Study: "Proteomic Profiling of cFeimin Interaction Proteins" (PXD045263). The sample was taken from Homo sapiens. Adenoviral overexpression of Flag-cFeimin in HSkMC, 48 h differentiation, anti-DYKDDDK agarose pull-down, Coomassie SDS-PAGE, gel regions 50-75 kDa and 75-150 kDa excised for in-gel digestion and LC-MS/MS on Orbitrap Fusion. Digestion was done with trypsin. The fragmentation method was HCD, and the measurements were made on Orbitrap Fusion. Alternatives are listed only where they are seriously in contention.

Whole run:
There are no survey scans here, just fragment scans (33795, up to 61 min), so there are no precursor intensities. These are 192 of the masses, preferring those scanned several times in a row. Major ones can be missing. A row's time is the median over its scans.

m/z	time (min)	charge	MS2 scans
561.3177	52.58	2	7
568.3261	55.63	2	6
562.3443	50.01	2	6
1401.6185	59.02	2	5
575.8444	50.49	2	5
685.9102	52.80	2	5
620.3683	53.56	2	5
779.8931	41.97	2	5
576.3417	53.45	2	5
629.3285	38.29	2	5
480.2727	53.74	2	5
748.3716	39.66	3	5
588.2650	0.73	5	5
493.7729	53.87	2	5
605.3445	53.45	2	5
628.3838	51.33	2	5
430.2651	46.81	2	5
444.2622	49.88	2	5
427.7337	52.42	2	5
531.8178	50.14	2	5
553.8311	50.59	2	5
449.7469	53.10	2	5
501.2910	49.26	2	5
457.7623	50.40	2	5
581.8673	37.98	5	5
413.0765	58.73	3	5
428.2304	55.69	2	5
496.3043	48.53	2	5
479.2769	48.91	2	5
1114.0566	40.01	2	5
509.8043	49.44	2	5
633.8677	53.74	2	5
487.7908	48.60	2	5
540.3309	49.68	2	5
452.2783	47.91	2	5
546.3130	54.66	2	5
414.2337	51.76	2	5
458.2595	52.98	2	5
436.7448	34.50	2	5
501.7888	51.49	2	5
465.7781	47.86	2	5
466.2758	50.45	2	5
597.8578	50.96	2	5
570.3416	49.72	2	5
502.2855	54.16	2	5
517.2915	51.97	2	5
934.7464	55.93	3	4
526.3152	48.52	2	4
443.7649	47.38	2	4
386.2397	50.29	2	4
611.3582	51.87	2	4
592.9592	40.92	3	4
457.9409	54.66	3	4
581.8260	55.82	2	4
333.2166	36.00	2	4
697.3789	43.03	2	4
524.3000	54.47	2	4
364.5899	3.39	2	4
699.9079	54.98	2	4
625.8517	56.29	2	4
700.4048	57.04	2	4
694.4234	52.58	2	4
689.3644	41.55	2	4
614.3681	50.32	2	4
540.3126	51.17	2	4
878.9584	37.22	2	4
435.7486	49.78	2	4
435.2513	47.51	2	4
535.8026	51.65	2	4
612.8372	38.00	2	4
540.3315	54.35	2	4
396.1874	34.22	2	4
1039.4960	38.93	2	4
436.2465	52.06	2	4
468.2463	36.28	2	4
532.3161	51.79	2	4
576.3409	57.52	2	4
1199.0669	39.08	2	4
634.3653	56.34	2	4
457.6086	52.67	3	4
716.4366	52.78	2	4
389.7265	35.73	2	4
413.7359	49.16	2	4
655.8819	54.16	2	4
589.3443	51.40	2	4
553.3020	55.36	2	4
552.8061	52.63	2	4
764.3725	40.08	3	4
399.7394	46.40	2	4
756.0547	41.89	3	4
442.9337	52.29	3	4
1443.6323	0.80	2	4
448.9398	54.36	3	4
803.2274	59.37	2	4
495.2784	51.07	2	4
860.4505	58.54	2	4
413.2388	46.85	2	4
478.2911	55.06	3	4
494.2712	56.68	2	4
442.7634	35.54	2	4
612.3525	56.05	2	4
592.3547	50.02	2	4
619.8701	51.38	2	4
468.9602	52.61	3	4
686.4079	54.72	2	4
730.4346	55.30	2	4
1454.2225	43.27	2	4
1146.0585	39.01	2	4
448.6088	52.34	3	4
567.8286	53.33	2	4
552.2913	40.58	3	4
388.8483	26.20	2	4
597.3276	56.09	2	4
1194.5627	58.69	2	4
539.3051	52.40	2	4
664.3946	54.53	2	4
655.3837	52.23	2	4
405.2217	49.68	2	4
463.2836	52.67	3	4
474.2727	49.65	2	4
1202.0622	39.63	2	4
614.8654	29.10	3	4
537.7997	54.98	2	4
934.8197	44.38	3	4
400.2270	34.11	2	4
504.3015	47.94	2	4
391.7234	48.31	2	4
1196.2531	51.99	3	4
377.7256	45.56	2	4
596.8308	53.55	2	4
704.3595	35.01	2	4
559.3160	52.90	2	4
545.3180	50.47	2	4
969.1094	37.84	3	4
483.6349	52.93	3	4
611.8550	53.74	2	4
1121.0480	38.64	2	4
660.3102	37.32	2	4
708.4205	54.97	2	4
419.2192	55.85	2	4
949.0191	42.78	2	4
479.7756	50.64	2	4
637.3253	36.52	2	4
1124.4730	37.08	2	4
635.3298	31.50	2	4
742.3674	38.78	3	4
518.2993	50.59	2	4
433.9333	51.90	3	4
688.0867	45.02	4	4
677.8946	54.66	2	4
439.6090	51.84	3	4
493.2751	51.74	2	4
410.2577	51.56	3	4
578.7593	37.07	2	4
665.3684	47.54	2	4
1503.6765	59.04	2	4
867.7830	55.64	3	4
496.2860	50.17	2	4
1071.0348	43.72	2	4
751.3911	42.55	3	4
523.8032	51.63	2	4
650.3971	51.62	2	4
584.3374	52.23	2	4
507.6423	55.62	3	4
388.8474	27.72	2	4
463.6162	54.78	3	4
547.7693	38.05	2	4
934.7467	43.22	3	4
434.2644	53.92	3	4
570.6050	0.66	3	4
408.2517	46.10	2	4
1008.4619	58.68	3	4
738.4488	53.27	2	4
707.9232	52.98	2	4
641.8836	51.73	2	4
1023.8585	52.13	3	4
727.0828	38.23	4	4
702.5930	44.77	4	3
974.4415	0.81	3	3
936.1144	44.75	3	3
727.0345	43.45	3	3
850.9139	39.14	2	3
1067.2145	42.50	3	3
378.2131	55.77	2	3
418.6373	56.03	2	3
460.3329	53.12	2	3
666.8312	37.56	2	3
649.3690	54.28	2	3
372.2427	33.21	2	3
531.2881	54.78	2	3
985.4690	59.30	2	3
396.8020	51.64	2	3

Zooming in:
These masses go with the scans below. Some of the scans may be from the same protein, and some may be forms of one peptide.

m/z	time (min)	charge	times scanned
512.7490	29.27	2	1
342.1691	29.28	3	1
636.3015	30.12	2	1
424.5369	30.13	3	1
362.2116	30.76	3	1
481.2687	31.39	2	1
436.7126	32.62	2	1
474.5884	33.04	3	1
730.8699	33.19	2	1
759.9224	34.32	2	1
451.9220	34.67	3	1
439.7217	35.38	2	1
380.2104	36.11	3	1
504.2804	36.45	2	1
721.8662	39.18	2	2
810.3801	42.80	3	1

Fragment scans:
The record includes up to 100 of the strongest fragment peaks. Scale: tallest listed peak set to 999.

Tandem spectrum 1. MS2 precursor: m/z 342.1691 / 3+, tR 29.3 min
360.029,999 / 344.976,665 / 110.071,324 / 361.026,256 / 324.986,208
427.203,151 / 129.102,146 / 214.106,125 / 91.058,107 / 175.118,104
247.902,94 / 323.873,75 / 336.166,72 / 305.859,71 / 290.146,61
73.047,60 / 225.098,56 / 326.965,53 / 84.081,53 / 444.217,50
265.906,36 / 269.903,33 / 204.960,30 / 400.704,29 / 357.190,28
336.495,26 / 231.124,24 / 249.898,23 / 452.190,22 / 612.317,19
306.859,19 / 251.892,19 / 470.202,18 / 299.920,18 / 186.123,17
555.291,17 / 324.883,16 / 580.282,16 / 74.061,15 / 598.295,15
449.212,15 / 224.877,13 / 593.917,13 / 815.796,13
Ion assignments:
74.061  Imm-T
84.081  Imm-K-NH3
110.071  Imm-H
175.118  y1
214.106  y3²⁺
225.098  b2
290.146  y2
336.166  prec-H2O³⁺
336.495  prec-NH3³⁺
357.190  y6²⁺
400.704  y7²⁺
427.203  y3
444.217  y8²⁺
452.190  b5-H2O
470.202  b5
555.291  y4
580.282  b6-H2O
598.295  b6
612.317  y5
Proposed sequence: HSSTGKHDR [99%]

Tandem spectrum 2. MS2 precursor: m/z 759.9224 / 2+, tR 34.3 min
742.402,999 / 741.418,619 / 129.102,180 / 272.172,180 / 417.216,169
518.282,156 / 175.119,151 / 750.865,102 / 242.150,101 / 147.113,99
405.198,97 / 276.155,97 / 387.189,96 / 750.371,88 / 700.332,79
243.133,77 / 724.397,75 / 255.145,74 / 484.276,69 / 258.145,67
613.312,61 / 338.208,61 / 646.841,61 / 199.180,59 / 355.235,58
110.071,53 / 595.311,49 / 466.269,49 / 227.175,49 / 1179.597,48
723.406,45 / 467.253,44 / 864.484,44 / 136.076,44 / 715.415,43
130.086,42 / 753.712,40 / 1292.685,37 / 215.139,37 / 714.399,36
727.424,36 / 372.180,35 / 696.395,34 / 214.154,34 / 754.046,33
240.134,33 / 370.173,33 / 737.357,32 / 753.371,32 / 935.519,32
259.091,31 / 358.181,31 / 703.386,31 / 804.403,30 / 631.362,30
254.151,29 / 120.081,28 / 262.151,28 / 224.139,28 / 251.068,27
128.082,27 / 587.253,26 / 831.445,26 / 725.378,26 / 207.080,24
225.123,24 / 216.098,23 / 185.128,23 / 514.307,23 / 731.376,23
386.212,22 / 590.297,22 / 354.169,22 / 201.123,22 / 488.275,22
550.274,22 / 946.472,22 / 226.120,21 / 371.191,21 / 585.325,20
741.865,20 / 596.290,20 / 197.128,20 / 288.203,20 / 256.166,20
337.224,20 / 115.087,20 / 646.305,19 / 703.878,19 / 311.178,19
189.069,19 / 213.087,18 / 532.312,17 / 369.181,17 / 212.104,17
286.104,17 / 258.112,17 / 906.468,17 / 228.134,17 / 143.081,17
Ion assignments:
110.071  Imm-H
175.119  y1
199.180  a2
227.175  b2
255.145  y2-NH3
272.172  y2
386.212  y3
514.307  y4
590.297  y10²⁺
646.841  y11²⁺
703.386  y12²⁺
727.424  y6
864.484  y7
906.468  b8
935.519  y8
1179.597  y10
1292.685  y11
Proposed sequence: IILDEAHNVKNPR [99%]

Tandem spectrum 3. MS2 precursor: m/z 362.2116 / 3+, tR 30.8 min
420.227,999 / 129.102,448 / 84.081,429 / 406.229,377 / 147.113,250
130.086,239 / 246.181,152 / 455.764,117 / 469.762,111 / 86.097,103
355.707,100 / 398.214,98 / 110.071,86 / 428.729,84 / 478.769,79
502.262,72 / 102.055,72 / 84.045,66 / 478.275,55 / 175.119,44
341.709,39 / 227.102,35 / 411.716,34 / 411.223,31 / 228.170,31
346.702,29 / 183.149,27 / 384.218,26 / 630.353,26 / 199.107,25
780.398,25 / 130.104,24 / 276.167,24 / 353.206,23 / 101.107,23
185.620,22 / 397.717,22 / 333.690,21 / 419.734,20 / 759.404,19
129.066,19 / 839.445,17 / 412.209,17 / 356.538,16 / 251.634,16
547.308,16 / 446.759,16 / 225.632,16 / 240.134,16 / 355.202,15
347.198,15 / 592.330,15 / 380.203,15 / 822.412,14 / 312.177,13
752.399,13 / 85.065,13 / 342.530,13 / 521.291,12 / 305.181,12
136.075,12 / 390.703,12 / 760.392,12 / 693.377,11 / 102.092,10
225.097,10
Ion assignments:
84.045  Imm-E-H2O
84.081  Imm-K-NH3
101.107  Imm-K
102.055  Imm-E
129.102  y1-H2O
130.086  y1-NH3
130.104  y1-H2O 13C
147.113  y1
185.620  b3²⁺
225.632  b4-NH3²⁺
228.170  y2-H2O
240.134  PAA internal
246.181  y2
305.181  b6²⁺
346.702  b7-H2O²⁺
347.198  b7-NH3²⁺
353.206  b3-NH3
355.707  b7²⁺
356.538  prec-NH3³⁺
411.223  b8-H2O²⁺
411.716  b8-NH3²⁺
420.227  b8²⁺
455.764  y9-H2O²⁺
469.762  b9²⁺
521.291  b5-NH3
547.308  y5
592.330  b6-NH3
693.377  b7-NH3
822.412  b8-NH3
839.445  b8
Proposed sequence: RGRPAATEVK [99%]

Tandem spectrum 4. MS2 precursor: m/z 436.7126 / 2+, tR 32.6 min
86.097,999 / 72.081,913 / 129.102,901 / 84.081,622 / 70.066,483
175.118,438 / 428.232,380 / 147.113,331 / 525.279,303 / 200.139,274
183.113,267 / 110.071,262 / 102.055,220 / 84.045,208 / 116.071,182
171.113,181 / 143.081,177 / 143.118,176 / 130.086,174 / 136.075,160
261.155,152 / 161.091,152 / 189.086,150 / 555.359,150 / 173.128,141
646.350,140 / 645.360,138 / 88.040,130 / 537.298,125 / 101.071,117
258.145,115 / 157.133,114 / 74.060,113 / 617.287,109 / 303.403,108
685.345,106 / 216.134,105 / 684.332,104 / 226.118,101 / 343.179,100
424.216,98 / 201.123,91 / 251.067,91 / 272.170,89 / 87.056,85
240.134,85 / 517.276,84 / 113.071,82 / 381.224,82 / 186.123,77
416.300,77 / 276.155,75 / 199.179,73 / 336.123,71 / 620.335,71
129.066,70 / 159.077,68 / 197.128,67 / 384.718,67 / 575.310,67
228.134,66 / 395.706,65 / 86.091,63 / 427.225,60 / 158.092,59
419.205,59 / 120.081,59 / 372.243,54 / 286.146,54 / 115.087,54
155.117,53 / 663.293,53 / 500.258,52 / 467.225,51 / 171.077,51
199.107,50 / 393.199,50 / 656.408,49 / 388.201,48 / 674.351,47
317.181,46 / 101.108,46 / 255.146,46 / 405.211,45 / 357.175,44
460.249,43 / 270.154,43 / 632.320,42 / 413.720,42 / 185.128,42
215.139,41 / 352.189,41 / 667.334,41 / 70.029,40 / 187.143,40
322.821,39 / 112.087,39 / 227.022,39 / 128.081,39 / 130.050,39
Ion assignments:
74.060  Imm-T
84.081  Imm-K-NH3
86.097  Imm-L/I
87.056  Imm-N
101.108  Imm-K
129.102  y1-H2O
130.086  y1-NH3
136.075  Imm-Y
147.113  y1
161.091  a2
171.077  b2-H2O
189.086  b2
261.155  y2
336.123  b3
393.199  y6²⁺
424.216  y3
537.298  y4
620.335  y5-CH4SO
684.332  y5
Proposed sequence: STM(ox)LYNK [99%]

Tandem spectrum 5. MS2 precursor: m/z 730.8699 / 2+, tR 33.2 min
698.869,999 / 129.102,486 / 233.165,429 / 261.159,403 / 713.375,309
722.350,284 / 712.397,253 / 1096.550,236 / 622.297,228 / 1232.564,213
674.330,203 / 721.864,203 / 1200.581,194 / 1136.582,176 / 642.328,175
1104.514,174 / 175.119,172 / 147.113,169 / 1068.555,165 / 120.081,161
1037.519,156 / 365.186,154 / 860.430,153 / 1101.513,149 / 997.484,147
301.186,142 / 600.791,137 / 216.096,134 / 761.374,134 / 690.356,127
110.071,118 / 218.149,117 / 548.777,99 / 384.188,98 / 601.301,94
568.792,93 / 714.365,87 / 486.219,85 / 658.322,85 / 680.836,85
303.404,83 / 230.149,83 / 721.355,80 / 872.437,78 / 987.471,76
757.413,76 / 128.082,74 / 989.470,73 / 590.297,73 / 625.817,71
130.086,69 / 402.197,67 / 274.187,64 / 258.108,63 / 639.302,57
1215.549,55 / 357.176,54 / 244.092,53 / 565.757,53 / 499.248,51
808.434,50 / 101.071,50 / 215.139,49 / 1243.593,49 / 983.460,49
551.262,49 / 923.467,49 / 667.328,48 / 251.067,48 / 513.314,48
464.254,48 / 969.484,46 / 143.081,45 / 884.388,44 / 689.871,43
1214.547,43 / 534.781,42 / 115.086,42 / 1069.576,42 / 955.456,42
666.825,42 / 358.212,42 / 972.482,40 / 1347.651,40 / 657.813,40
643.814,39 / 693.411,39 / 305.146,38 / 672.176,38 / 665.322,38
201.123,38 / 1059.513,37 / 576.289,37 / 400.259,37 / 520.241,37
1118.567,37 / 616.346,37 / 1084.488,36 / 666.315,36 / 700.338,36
Ion assignments:
110.071  Imm-H
120.081  Imm-F
129.102  y1-H2O
130.086  y1-NH3
147.113  y1
201.123  y2-NH3
218.149  y2
233.165  a2
261.159  b2
301.186  y3-CH4SO
365.186  y3
464.254  y4
499.248  b8²⁺
548.777  b9²⁺
551.262  y9²⁺
568.792  y10-CH4SO²⁺
600.791  y10²⁺
601.301  y5
622.297  b10²⁺
642.328  y11-CH4SO²⁺
657.813  b11²⁺
665.322  y11-H2O²⁺
674.330  y11²⁺
693.411  y6-CH4SO
698.869  prec-CH4SO²⁺
721.864  prec-H2O²⁺
722.350  prec-NH3²⁺
757.413  y6
860.430  b7
872.437  y7
923.467  y8-CH4SO
969.484  a8
987.471  y8
997.484  b8
1068.555  a9
1084.488  y9-NH3
1096.550  b9
1101.513  y9
1136.582  y10-CH4SO
1200.581  y10
1243.593  b10
1347.651  y11
Proposed sequence: IFVNDDRHVM(ox)AK [99%]

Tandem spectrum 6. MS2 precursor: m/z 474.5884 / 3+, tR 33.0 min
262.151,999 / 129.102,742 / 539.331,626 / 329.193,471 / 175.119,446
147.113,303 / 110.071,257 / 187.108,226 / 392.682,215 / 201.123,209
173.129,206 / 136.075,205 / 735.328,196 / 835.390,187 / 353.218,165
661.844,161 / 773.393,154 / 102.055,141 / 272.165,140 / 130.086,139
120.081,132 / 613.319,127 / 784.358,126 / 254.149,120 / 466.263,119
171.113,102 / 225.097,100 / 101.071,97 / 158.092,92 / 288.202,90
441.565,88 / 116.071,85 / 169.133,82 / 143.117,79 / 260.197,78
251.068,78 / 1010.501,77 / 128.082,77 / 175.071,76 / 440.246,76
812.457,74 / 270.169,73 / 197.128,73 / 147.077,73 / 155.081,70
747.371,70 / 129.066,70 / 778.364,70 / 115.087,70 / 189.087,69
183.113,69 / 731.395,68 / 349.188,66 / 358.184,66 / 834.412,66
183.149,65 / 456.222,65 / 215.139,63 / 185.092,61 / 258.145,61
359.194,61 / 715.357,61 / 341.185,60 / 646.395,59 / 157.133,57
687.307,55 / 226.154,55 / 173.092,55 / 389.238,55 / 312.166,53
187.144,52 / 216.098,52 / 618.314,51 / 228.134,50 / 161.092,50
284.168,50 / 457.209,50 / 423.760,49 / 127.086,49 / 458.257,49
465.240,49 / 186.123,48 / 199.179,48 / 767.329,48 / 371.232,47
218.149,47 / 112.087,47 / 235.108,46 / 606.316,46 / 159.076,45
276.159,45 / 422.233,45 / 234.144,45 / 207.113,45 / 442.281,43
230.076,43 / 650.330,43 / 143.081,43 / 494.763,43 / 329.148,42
Ion assignments:
101.071  Imm-Q
112.087  Imm-R-NH3
158.092  y1-NH3
169.133  a2
175.119  y1
197.128  b2
270.169  y5²⁺
312.166  y3-NH3
329.193  y3
441.565  y12³⁺
442.281  y4
539.331  y5
613.319  y11²⁺
661.844  y12²⁺
1010.501  y9
Proposed sequence: VPSKNQNDPLPGR [99%]

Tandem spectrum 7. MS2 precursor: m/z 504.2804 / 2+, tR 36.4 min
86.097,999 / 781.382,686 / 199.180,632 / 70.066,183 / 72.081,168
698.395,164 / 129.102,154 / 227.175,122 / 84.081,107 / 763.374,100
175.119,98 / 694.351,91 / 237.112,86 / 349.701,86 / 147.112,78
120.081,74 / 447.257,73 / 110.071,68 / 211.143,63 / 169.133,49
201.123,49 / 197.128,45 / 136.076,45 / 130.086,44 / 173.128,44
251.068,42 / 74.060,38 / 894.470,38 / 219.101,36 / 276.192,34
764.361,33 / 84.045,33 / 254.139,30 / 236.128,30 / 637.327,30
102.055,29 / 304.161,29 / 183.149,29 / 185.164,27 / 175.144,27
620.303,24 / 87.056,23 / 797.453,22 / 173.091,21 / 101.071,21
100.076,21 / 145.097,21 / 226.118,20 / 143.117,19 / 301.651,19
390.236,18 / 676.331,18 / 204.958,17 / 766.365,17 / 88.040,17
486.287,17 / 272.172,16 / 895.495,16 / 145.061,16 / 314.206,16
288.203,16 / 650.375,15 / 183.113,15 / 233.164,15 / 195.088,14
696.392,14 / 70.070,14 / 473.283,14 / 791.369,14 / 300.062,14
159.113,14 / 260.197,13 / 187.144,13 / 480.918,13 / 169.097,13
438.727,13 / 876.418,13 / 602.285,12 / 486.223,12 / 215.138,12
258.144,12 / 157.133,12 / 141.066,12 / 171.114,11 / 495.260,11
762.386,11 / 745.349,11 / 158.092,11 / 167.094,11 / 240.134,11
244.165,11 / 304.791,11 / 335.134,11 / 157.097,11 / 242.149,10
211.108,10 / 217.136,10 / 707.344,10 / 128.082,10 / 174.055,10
Ion assignments:
86.097  Imm-L/I
120.081  Imm-F
158.092  y1-NH3
173.128  LS-CO internal
175.119  y1
183.113  LS-H2O internal
199.180  a2
201.123  LS internal
227.175  b2
288.203  y2
304.161  y4²⁺
314.206  b3
438.727  y7-H2O²⁺
694.351  y5
763.374  y6-H2O
764.361  y6-NH3
781.382  y6
894.470  y7
Proposed sequence: LLSSFD(cam)LR [70%]; alternatively IIGYWVEK [5%]
Different peptides fit this precursor.

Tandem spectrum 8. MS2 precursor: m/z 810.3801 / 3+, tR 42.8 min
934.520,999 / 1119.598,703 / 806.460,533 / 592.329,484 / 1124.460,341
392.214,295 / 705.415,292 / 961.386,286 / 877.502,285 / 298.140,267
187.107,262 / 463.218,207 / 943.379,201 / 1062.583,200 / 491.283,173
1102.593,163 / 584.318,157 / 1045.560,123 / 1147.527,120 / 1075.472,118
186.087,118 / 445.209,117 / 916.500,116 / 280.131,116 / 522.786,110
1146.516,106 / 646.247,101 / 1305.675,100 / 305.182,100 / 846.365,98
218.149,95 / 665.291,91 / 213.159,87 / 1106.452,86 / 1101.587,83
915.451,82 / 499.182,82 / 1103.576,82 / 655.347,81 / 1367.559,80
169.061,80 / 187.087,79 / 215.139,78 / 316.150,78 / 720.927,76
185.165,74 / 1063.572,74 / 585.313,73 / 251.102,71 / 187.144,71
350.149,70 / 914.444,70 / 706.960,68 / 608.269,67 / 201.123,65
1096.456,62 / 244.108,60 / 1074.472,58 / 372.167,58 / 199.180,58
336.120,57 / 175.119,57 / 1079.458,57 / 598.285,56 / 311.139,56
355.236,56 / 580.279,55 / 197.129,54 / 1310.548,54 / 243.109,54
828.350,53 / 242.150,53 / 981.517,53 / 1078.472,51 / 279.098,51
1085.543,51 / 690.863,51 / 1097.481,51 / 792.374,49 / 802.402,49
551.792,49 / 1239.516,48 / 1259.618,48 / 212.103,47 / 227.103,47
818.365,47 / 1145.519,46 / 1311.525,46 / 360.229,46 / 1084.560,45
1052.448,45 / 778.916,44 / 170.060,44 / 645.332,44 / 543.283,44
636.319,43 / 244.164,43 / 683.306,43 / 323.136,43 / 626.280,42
Ion assignments: -
Proposed sequence: unknown

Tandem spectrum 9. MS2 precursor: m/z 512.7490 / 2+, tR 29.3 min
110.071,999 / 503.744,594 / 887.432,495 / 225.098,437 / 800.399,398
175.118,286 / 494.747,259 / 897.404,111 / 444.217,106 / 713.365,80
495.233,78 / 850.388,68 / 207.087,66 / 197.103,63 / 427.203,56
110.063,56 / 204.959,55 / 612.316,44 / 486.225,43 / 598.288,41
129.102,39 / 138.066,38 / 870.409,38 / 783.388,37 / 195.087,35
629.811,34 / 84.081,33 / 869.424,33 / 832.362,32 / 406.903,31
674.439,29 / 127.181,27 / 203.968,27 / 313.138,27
Same neutral mass as scan 1, in a different charge state and at about the same time. The peaks in common include scan 1's b2, b6, y1, y3, y5 and y8²⁺.
Ion assignments:
84.081  Imm-K-NH3
110.071  Imm-H
175.118  y1
197.103  a2
207.087  b2-H2O
225.098  b2
427.203  y3
444.217  y8²⁺
503.744  prec-H2O²⁺
598.288  b6
612.316  y5
713.365  y6
800.399  y7
832.362  b8-H2O
869.424  y8-H2O
870.409  y8-NH3
887.432  y8
Proposed sequence: HSSTGKHDR [99%]

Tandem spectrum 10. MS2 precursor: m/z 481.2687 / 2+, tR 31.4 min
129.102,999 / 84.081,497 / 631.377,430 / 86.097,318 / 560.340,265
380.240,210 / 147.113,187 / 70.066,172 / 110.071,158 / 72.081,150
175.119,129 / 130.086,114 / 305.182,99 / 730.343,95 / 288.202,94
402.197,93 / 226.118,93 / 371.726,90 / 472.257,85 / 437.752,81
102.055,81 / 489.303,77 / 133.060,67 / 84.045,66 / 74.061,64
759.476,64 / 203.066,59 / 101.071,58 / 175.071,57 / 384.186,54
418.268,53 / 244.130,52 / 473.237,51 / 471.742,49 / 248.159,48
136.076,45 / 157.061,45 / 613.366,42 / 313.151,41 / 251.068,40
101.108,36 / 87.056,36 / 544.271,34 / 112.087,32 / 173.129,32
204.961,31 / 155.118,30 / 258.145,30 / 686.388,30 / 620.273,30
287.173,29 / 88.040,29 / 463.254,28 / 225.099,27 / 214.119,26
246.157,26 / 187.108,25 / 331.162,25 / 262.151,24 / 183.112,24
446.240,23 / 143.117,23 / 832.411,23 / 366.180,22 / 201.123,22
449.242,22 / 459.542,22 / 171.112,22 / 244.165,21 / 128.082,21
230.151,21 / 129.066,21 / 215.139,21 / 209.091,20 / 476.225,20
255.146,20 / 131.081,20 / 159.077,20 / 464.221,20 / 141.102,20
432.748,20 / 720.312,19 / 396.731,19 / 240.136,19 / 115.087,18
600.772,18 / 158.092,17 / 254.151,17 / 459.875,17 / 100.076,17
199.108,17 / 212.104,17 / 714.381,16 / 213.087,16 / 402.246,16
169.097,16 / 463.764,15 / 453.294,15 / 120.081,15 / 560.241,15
Ion assignments:
74.061  Imm-T
84.081  Imm-K-NH3
86.097  Imm-L/I
88.040  Imm-D
101.108  Imm-K
129.102  y1-H2O
130.086  y1-NH3
147.113  y1
175.071  a2
203.066  b2
214.119  AAA internal
230.151  y2-H2O
248.159  y2
287.173  y3-H2O
305.182  y3
313.151  b3-H2O
331.162  b3
371.726  y8-NH3²⁺
380.240  y8²⁺
384.186  b4-H2O
402.197  b4
418.268  y4
437.752  y9²⁺
472.257  prec-H2O²⁺
473.237  b5
489.303  y5
544.271  b6
560.340  y6
613.366  y7-H2O
631.377  y7
714.381  b8
759.476  y8
Proposed sequence: SDKAAALGTK [99%]

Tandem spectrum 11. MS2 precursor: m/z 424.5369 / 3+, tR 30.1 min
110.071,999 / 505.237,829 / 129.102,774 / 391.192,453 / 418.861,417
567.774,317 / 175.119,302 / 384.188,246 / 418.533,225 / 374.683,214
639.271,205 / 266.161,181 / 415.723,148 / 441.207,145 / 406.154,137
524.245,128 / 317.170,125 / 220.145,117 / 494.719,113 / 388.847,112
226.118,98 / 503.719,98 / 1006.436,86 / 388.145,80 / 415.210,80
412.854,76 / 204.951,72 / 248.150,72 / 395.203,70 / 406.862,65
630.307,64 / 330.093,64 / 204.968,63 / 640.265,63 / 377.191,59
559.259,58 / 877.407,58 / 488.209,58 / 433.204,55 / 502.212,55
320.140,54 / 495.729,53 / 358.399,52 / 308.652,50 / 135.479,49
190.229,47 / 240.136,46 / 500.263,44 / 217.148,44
Ion assignments:
110.071  Imm-H
175.119  y1
248.150  b2-H2O
266.161  b2
308.652  y5-NH3²⁺
317.170  y5²⁺
320.140  b5²⁺
374.683  y6²⁺
377.191  b3-H2O
384.188  b6²⁺
391.192  y3
395.203  b3
418.533  prec-H2O³⁺
418.861  prec-NH3³⁺
441.207  b7²⁺
488.209  y4-NH3
494.719  y8-H2O²⁺
502.212  KEED internal
503.719  y8²⁺
505.237  y4
524.245  b4
559.259  y9-NH3²⁺
567.774  y9²⁺
639.271  b5
877.407  y7
1006.436  y8
Proposed sequence: HKEEDKNSER [99%]

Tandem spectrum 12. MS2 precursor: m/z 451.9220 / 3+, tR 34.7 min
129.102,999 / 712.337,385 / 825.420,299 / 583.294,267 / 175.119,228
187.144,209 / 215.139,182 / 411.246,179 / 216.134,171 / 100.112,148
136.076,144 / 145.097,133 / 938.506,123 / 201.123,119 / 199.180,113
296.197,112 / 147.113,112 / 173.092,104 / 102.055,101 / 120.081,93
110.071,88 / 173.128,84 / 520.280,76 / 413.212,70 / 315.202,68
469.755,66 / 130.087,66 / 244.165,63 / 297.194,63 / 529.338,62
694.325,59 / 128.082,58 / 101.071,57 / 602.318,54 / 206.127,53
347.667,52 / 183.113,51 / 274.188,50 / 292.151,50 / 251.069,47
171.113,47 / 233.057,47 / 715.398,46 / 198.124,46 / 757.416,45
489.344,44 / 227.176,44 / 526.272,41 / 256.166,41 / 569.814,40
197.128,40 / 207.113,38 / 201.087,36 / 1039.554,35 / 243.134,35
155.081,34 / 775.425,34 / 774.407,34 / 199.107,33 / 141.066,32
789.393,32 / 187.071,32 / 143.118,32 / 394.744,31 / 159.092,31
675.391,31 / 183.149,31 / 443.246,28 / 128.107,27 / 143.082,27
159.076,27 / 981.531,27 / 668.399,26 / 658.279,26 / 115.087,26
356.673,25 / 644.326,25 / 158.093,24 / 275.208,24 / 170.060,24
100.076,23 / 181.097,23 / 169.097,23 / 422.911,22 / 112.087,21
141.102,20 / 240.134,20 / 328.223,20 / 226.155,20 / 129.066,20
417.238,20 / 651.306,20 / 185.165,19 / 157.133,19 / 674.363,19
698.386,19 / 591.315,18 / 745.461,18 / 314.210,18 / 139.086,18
Ion assignments:
102.055  Imm-E
110.071  Imm-H
112.087  Imm-R-NH3
158.093  y1-NH3
175.119  y1
198.124  b2-H2O
199.107  b2-NH3
206.127  y3²⁺
216.134  b2
256.166  b5-H2O²⁺
274.188  y2
292.151  y5²⁺
296.197  VTL-H2O internal
297.194  b3-H2O
314.210  VTL internal
315.202  b3
328.223  TLL internal
347.667  y6-H2O²⁺
356.673  y6²⁺
411.246  y3
413.212  y7²⁺
422.911  y11³⁺
469.755  y8²⁺
520.280  y9²⁺
526.272  y4
529.338  b5
569.814  y10²⁺
583.294  y5
694.325  y6-H2O
712.337  y6
825.420  y7
938.506  y8
1039.554  y9
Proposed sequence: SKVTLLEGDHVR [99%]

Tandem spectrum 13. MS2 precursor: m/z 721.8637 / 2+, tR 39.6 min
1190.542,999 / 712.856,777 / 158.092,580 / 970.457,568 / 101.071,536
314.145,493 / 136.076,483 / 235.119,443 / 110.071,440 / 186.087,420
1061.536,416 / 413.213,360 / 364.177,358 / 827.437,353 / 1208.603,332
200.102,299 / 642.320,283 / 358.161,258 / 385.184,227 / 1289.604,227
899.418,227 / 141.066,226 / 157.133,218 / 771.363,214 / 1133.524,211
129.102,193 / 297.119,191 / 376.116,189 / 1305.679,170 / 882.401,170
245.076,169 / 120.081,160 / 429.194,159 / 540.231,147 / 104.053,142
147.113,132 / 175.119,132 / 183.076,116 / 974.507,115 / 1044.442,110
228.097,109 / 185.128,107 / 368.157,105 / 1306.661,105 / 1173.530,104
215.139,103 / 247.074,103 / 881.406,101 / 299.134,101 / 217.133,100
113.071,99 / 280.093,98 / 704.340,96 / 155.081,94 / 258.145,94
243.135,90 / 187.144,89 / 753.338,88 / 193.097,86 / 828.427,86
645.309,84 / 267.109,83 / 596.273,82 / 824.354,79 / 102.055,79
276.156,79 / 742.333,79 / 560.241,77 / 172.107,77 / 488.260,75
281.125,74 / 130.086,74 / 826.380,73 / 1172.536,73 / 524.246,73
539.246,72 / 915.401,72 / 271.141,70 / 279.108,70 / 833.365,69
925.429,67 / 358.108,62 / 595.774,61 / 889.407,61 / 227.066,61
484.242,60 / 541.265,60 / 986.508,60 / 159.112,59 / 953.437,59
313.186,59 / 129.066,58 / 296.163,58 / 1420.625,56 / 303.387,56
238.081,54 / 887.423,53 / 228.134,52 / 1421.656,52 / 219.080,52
Ion assignments:
101.071  Imm-Q
102.055  Imm-E
110.071  Imm-H
120.081  Imm-F
158.092  y1-NH3
175.119  y1
235.119  b2
364.177  b3-H2O
488.260  y4
712.856  prec-H2O²⁺
827.437  y7
974.507  y8
1061.536  y9
1208.603  y10
Proposed sequence: HPFSFPLENQAR [99%]
Further peaks fit a co-eluting peptide: NAQAIEDMVGYAQETQHEK, 3+, precursor 721.33. Ions: y1 147.113, b2 186.087, y2 276.156, b3 314.145, b4 385.184, y3 413.213, y5 642.320, b7 742.333, y6 771.363, y7 899.418, y8 970.457, y9 1133.524, y10 1190.542

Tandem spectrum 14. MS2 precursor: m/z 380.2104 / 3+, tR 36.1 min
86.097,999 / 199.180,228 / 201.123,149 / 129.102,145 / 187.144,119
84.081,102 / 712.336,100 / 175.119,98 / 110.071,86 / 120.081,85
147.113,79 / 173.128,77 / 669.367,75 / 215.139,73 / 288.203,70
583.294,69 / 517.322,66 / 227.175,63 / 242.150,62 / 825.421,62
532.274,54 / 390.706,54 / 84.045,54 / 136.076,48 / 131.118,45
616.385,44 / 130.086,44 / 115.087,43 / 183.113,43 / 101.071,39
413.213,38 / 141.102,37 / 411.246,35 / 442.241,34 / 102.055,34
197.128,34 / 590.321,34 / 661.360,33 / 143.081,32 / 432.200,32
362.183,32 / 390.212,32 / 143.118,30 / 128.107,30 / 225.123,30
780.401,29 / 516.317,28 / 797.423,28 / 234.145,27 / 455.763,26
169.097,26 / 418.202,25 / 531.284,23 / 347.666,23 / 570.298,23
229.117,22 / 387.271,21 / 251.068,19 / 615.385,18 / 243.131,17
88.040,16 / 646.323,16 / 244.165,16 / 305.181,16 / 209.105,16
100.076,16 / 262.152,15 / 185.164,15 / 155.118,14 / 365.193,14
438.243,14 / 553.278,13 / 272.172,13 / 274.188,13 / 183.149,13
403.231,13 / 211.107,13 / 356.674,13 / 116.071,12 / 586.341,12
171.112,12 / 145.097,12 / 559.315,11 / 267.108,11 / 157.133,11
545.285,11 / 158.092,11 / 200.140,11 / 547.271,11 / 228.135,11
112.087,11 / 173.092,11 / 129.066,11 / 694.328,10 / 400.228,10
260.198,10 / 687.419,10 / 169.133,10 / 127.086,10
Compared with scan 12, the neutral mass is about 215.13 Da lighter. The peaks in common include that scan's y1, y2, y3, y5, y6, y6²⁺, y7 and y7²⁺.
Ion assignments:
84.045  Imm-E-H2O
86.097  Imm-L/I
88.040  Imm-D
102.055  Imm-E
110.071  Imm-H
112.087  Imm-R-NH3
158.092  y1-NH3
173.128  a2
175.119  y1
183.113  b2-H2O
201.123  b2
274.188  y2
347.666  y6-H2O²⁺
356.674  y6²⁺
411.246  y3
413.213  y7²⁺
583.294  y5
694.328  y6-H2O
712.336  y6
825.421  y7
Proposed sequence: VTLLEGDHVR [99%]

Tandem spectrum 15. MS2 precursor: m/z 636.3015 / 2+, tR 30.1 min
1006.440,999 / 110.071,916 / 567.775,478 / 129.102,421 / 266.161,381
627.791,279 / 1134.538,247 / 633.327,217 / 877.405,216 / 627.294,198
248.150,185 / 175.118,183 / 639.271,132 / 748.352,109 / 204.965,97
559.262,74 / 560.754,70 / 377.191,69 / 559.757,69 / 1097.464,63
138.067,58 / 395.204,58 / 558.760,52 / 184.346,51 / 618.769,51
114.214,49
Same neutral mass as scan 11, at another charge and at about the same time. The peaks in common include that scan's b2, b3, b5, y1, y7, y8 and y9²⁺.
Ion assignments:
110.071  Imm-H
175.118  y1
248.150  b2-H2O
266.161  b2
377.191  b3-H2O
395.204  b3
558.760  y9-H2O²⁺
559.262  y9-NH3²⁺
567.775  y9²⁺
627.294  prec-H2O²⁺
627.791  prec-NH3²⁺
633.327  y5
639.271  b5
748.352  y6
877.405  y7
1006.440  y8
1097.464  b9
1134.538  y9
Proposed sequence: HKEEDKNSER [99%]

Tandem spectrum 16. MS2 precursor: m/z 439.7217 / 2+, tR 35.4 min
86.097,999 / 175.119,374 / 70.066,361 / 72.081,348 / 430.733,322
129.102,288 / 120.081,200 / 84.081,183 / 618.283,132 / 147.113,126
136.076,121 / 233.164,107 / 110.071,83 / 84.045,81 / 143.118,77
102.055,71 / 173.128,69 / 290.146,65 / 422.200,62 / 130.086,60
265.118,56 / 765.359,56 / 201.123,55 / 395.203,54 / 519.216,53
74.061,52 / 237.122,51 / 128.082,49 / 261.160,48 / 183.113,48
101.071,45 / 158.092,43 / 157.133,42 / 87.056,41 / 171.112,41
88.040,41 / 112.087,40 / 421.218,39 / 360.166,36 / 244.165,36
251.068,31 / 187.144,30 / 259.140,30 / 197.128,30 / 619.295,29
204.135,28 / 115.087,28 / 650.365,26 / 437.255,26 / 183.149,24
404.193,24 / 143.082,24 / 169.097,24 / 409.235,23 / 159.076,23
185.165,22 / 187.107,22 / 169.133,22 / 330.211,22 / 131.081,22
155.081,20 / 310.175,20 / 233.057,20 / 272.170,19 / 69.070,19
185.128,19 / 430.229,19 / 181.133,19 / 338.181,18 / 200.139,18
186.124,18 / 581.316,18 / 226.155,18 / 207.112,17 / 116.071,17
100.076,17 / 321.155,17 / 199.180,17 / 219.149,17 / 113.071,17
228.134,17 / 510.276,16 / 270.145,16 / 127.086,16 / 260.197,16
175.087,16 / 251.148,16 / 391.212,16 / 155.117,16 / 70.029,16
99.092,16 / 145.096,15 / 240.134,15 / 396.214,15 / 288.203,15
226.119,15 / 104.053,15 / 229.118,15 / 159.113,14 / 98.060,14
Relative to scan 5, the neutral mass is about 582.30 Da lighter. The peaks in common include that scan's b2. Moved by the same mass: scan 5's y6 to 175.119 (y1 here), y7 to 290.146 (y2 here), y9 to 519.216 (y4 here), y10 to 618.283 (y5 here), y11 to 765.359 (y6 here).
Ion assignments:
72.081  Imm-V
86.097  Imm-L/I
87.056  Imm-N
88.040  Imm-D
112.087  Imm-R-NH3
120.081  Imm-F
158.092  y1-NH3
175.119  y1
233.164  a2
261.160  b2
290.146  y2
519.216  y4
618.283  y5
765.359  y6
Proposed sequence: IFVNDDR [90%]

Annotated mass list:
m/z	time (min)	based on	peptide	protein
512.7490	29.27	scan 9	HSSTGKHDR	RFC1
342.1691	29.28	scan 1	HSSTGKHDR	RFC1
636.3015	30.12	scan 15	HKEEDKNSER	BCLAF1
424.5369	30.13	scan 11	HKEEDKNSER	BCLAF1
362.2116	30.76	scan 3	RGRPAATEVK	PSIP1
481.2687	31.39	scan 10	SDKAAALGTK	RFC1
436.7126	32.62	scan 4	STM(ox)LYNK	PSIP1
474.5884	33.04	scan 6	VPSKNQNDPLPGR	CSDE1
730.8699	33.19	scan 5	IFVNDDRHVM(ox)AK	ILF3
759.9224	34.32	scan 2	IILDEAHNVKNPR	TTF2
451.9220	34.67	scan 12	SKVTLLEGDHVR	CSDE1
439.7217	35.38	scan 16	IFVNDDR	ILF3
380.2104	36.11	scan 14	VTLLEGDHVR	CSDE1
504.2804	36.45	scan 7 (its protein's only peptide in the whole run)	LLSSFD(cam)LR (uncertain)	RPAP1, if the peptide is right (rests on one peptide)
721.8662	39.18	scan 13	HPFSFPLENQAR	MYBBP1A
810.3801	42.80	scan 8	unlabelled	-

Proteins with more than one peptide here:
- Scans 1, 9 and 10: 2 peptides of Replication factor C subunit 1 (RFC1, P35251). These scans cover residues 459-468 and 966-974 of its 1148 residues.
- Scans 3 and 4: 2 peptides of PC4 and SFRS1-interacting protein (PSIP1, O75475). These scans cover residues 180-189 and 416-422 of its 530 residues.
- Scans 5 and 16: 2 peptides of Interleukin enhancer-binding factor 3 (ILF3, Q12906). These scans cover residues 6-17 of its 894 residues.
- Scans 6, 12 and 14: 3 peptides of Cold shock domain-containing protein E1 (CSDE1, O75534). These scans cover residues 274-286 and 306-317 of its 798 residues.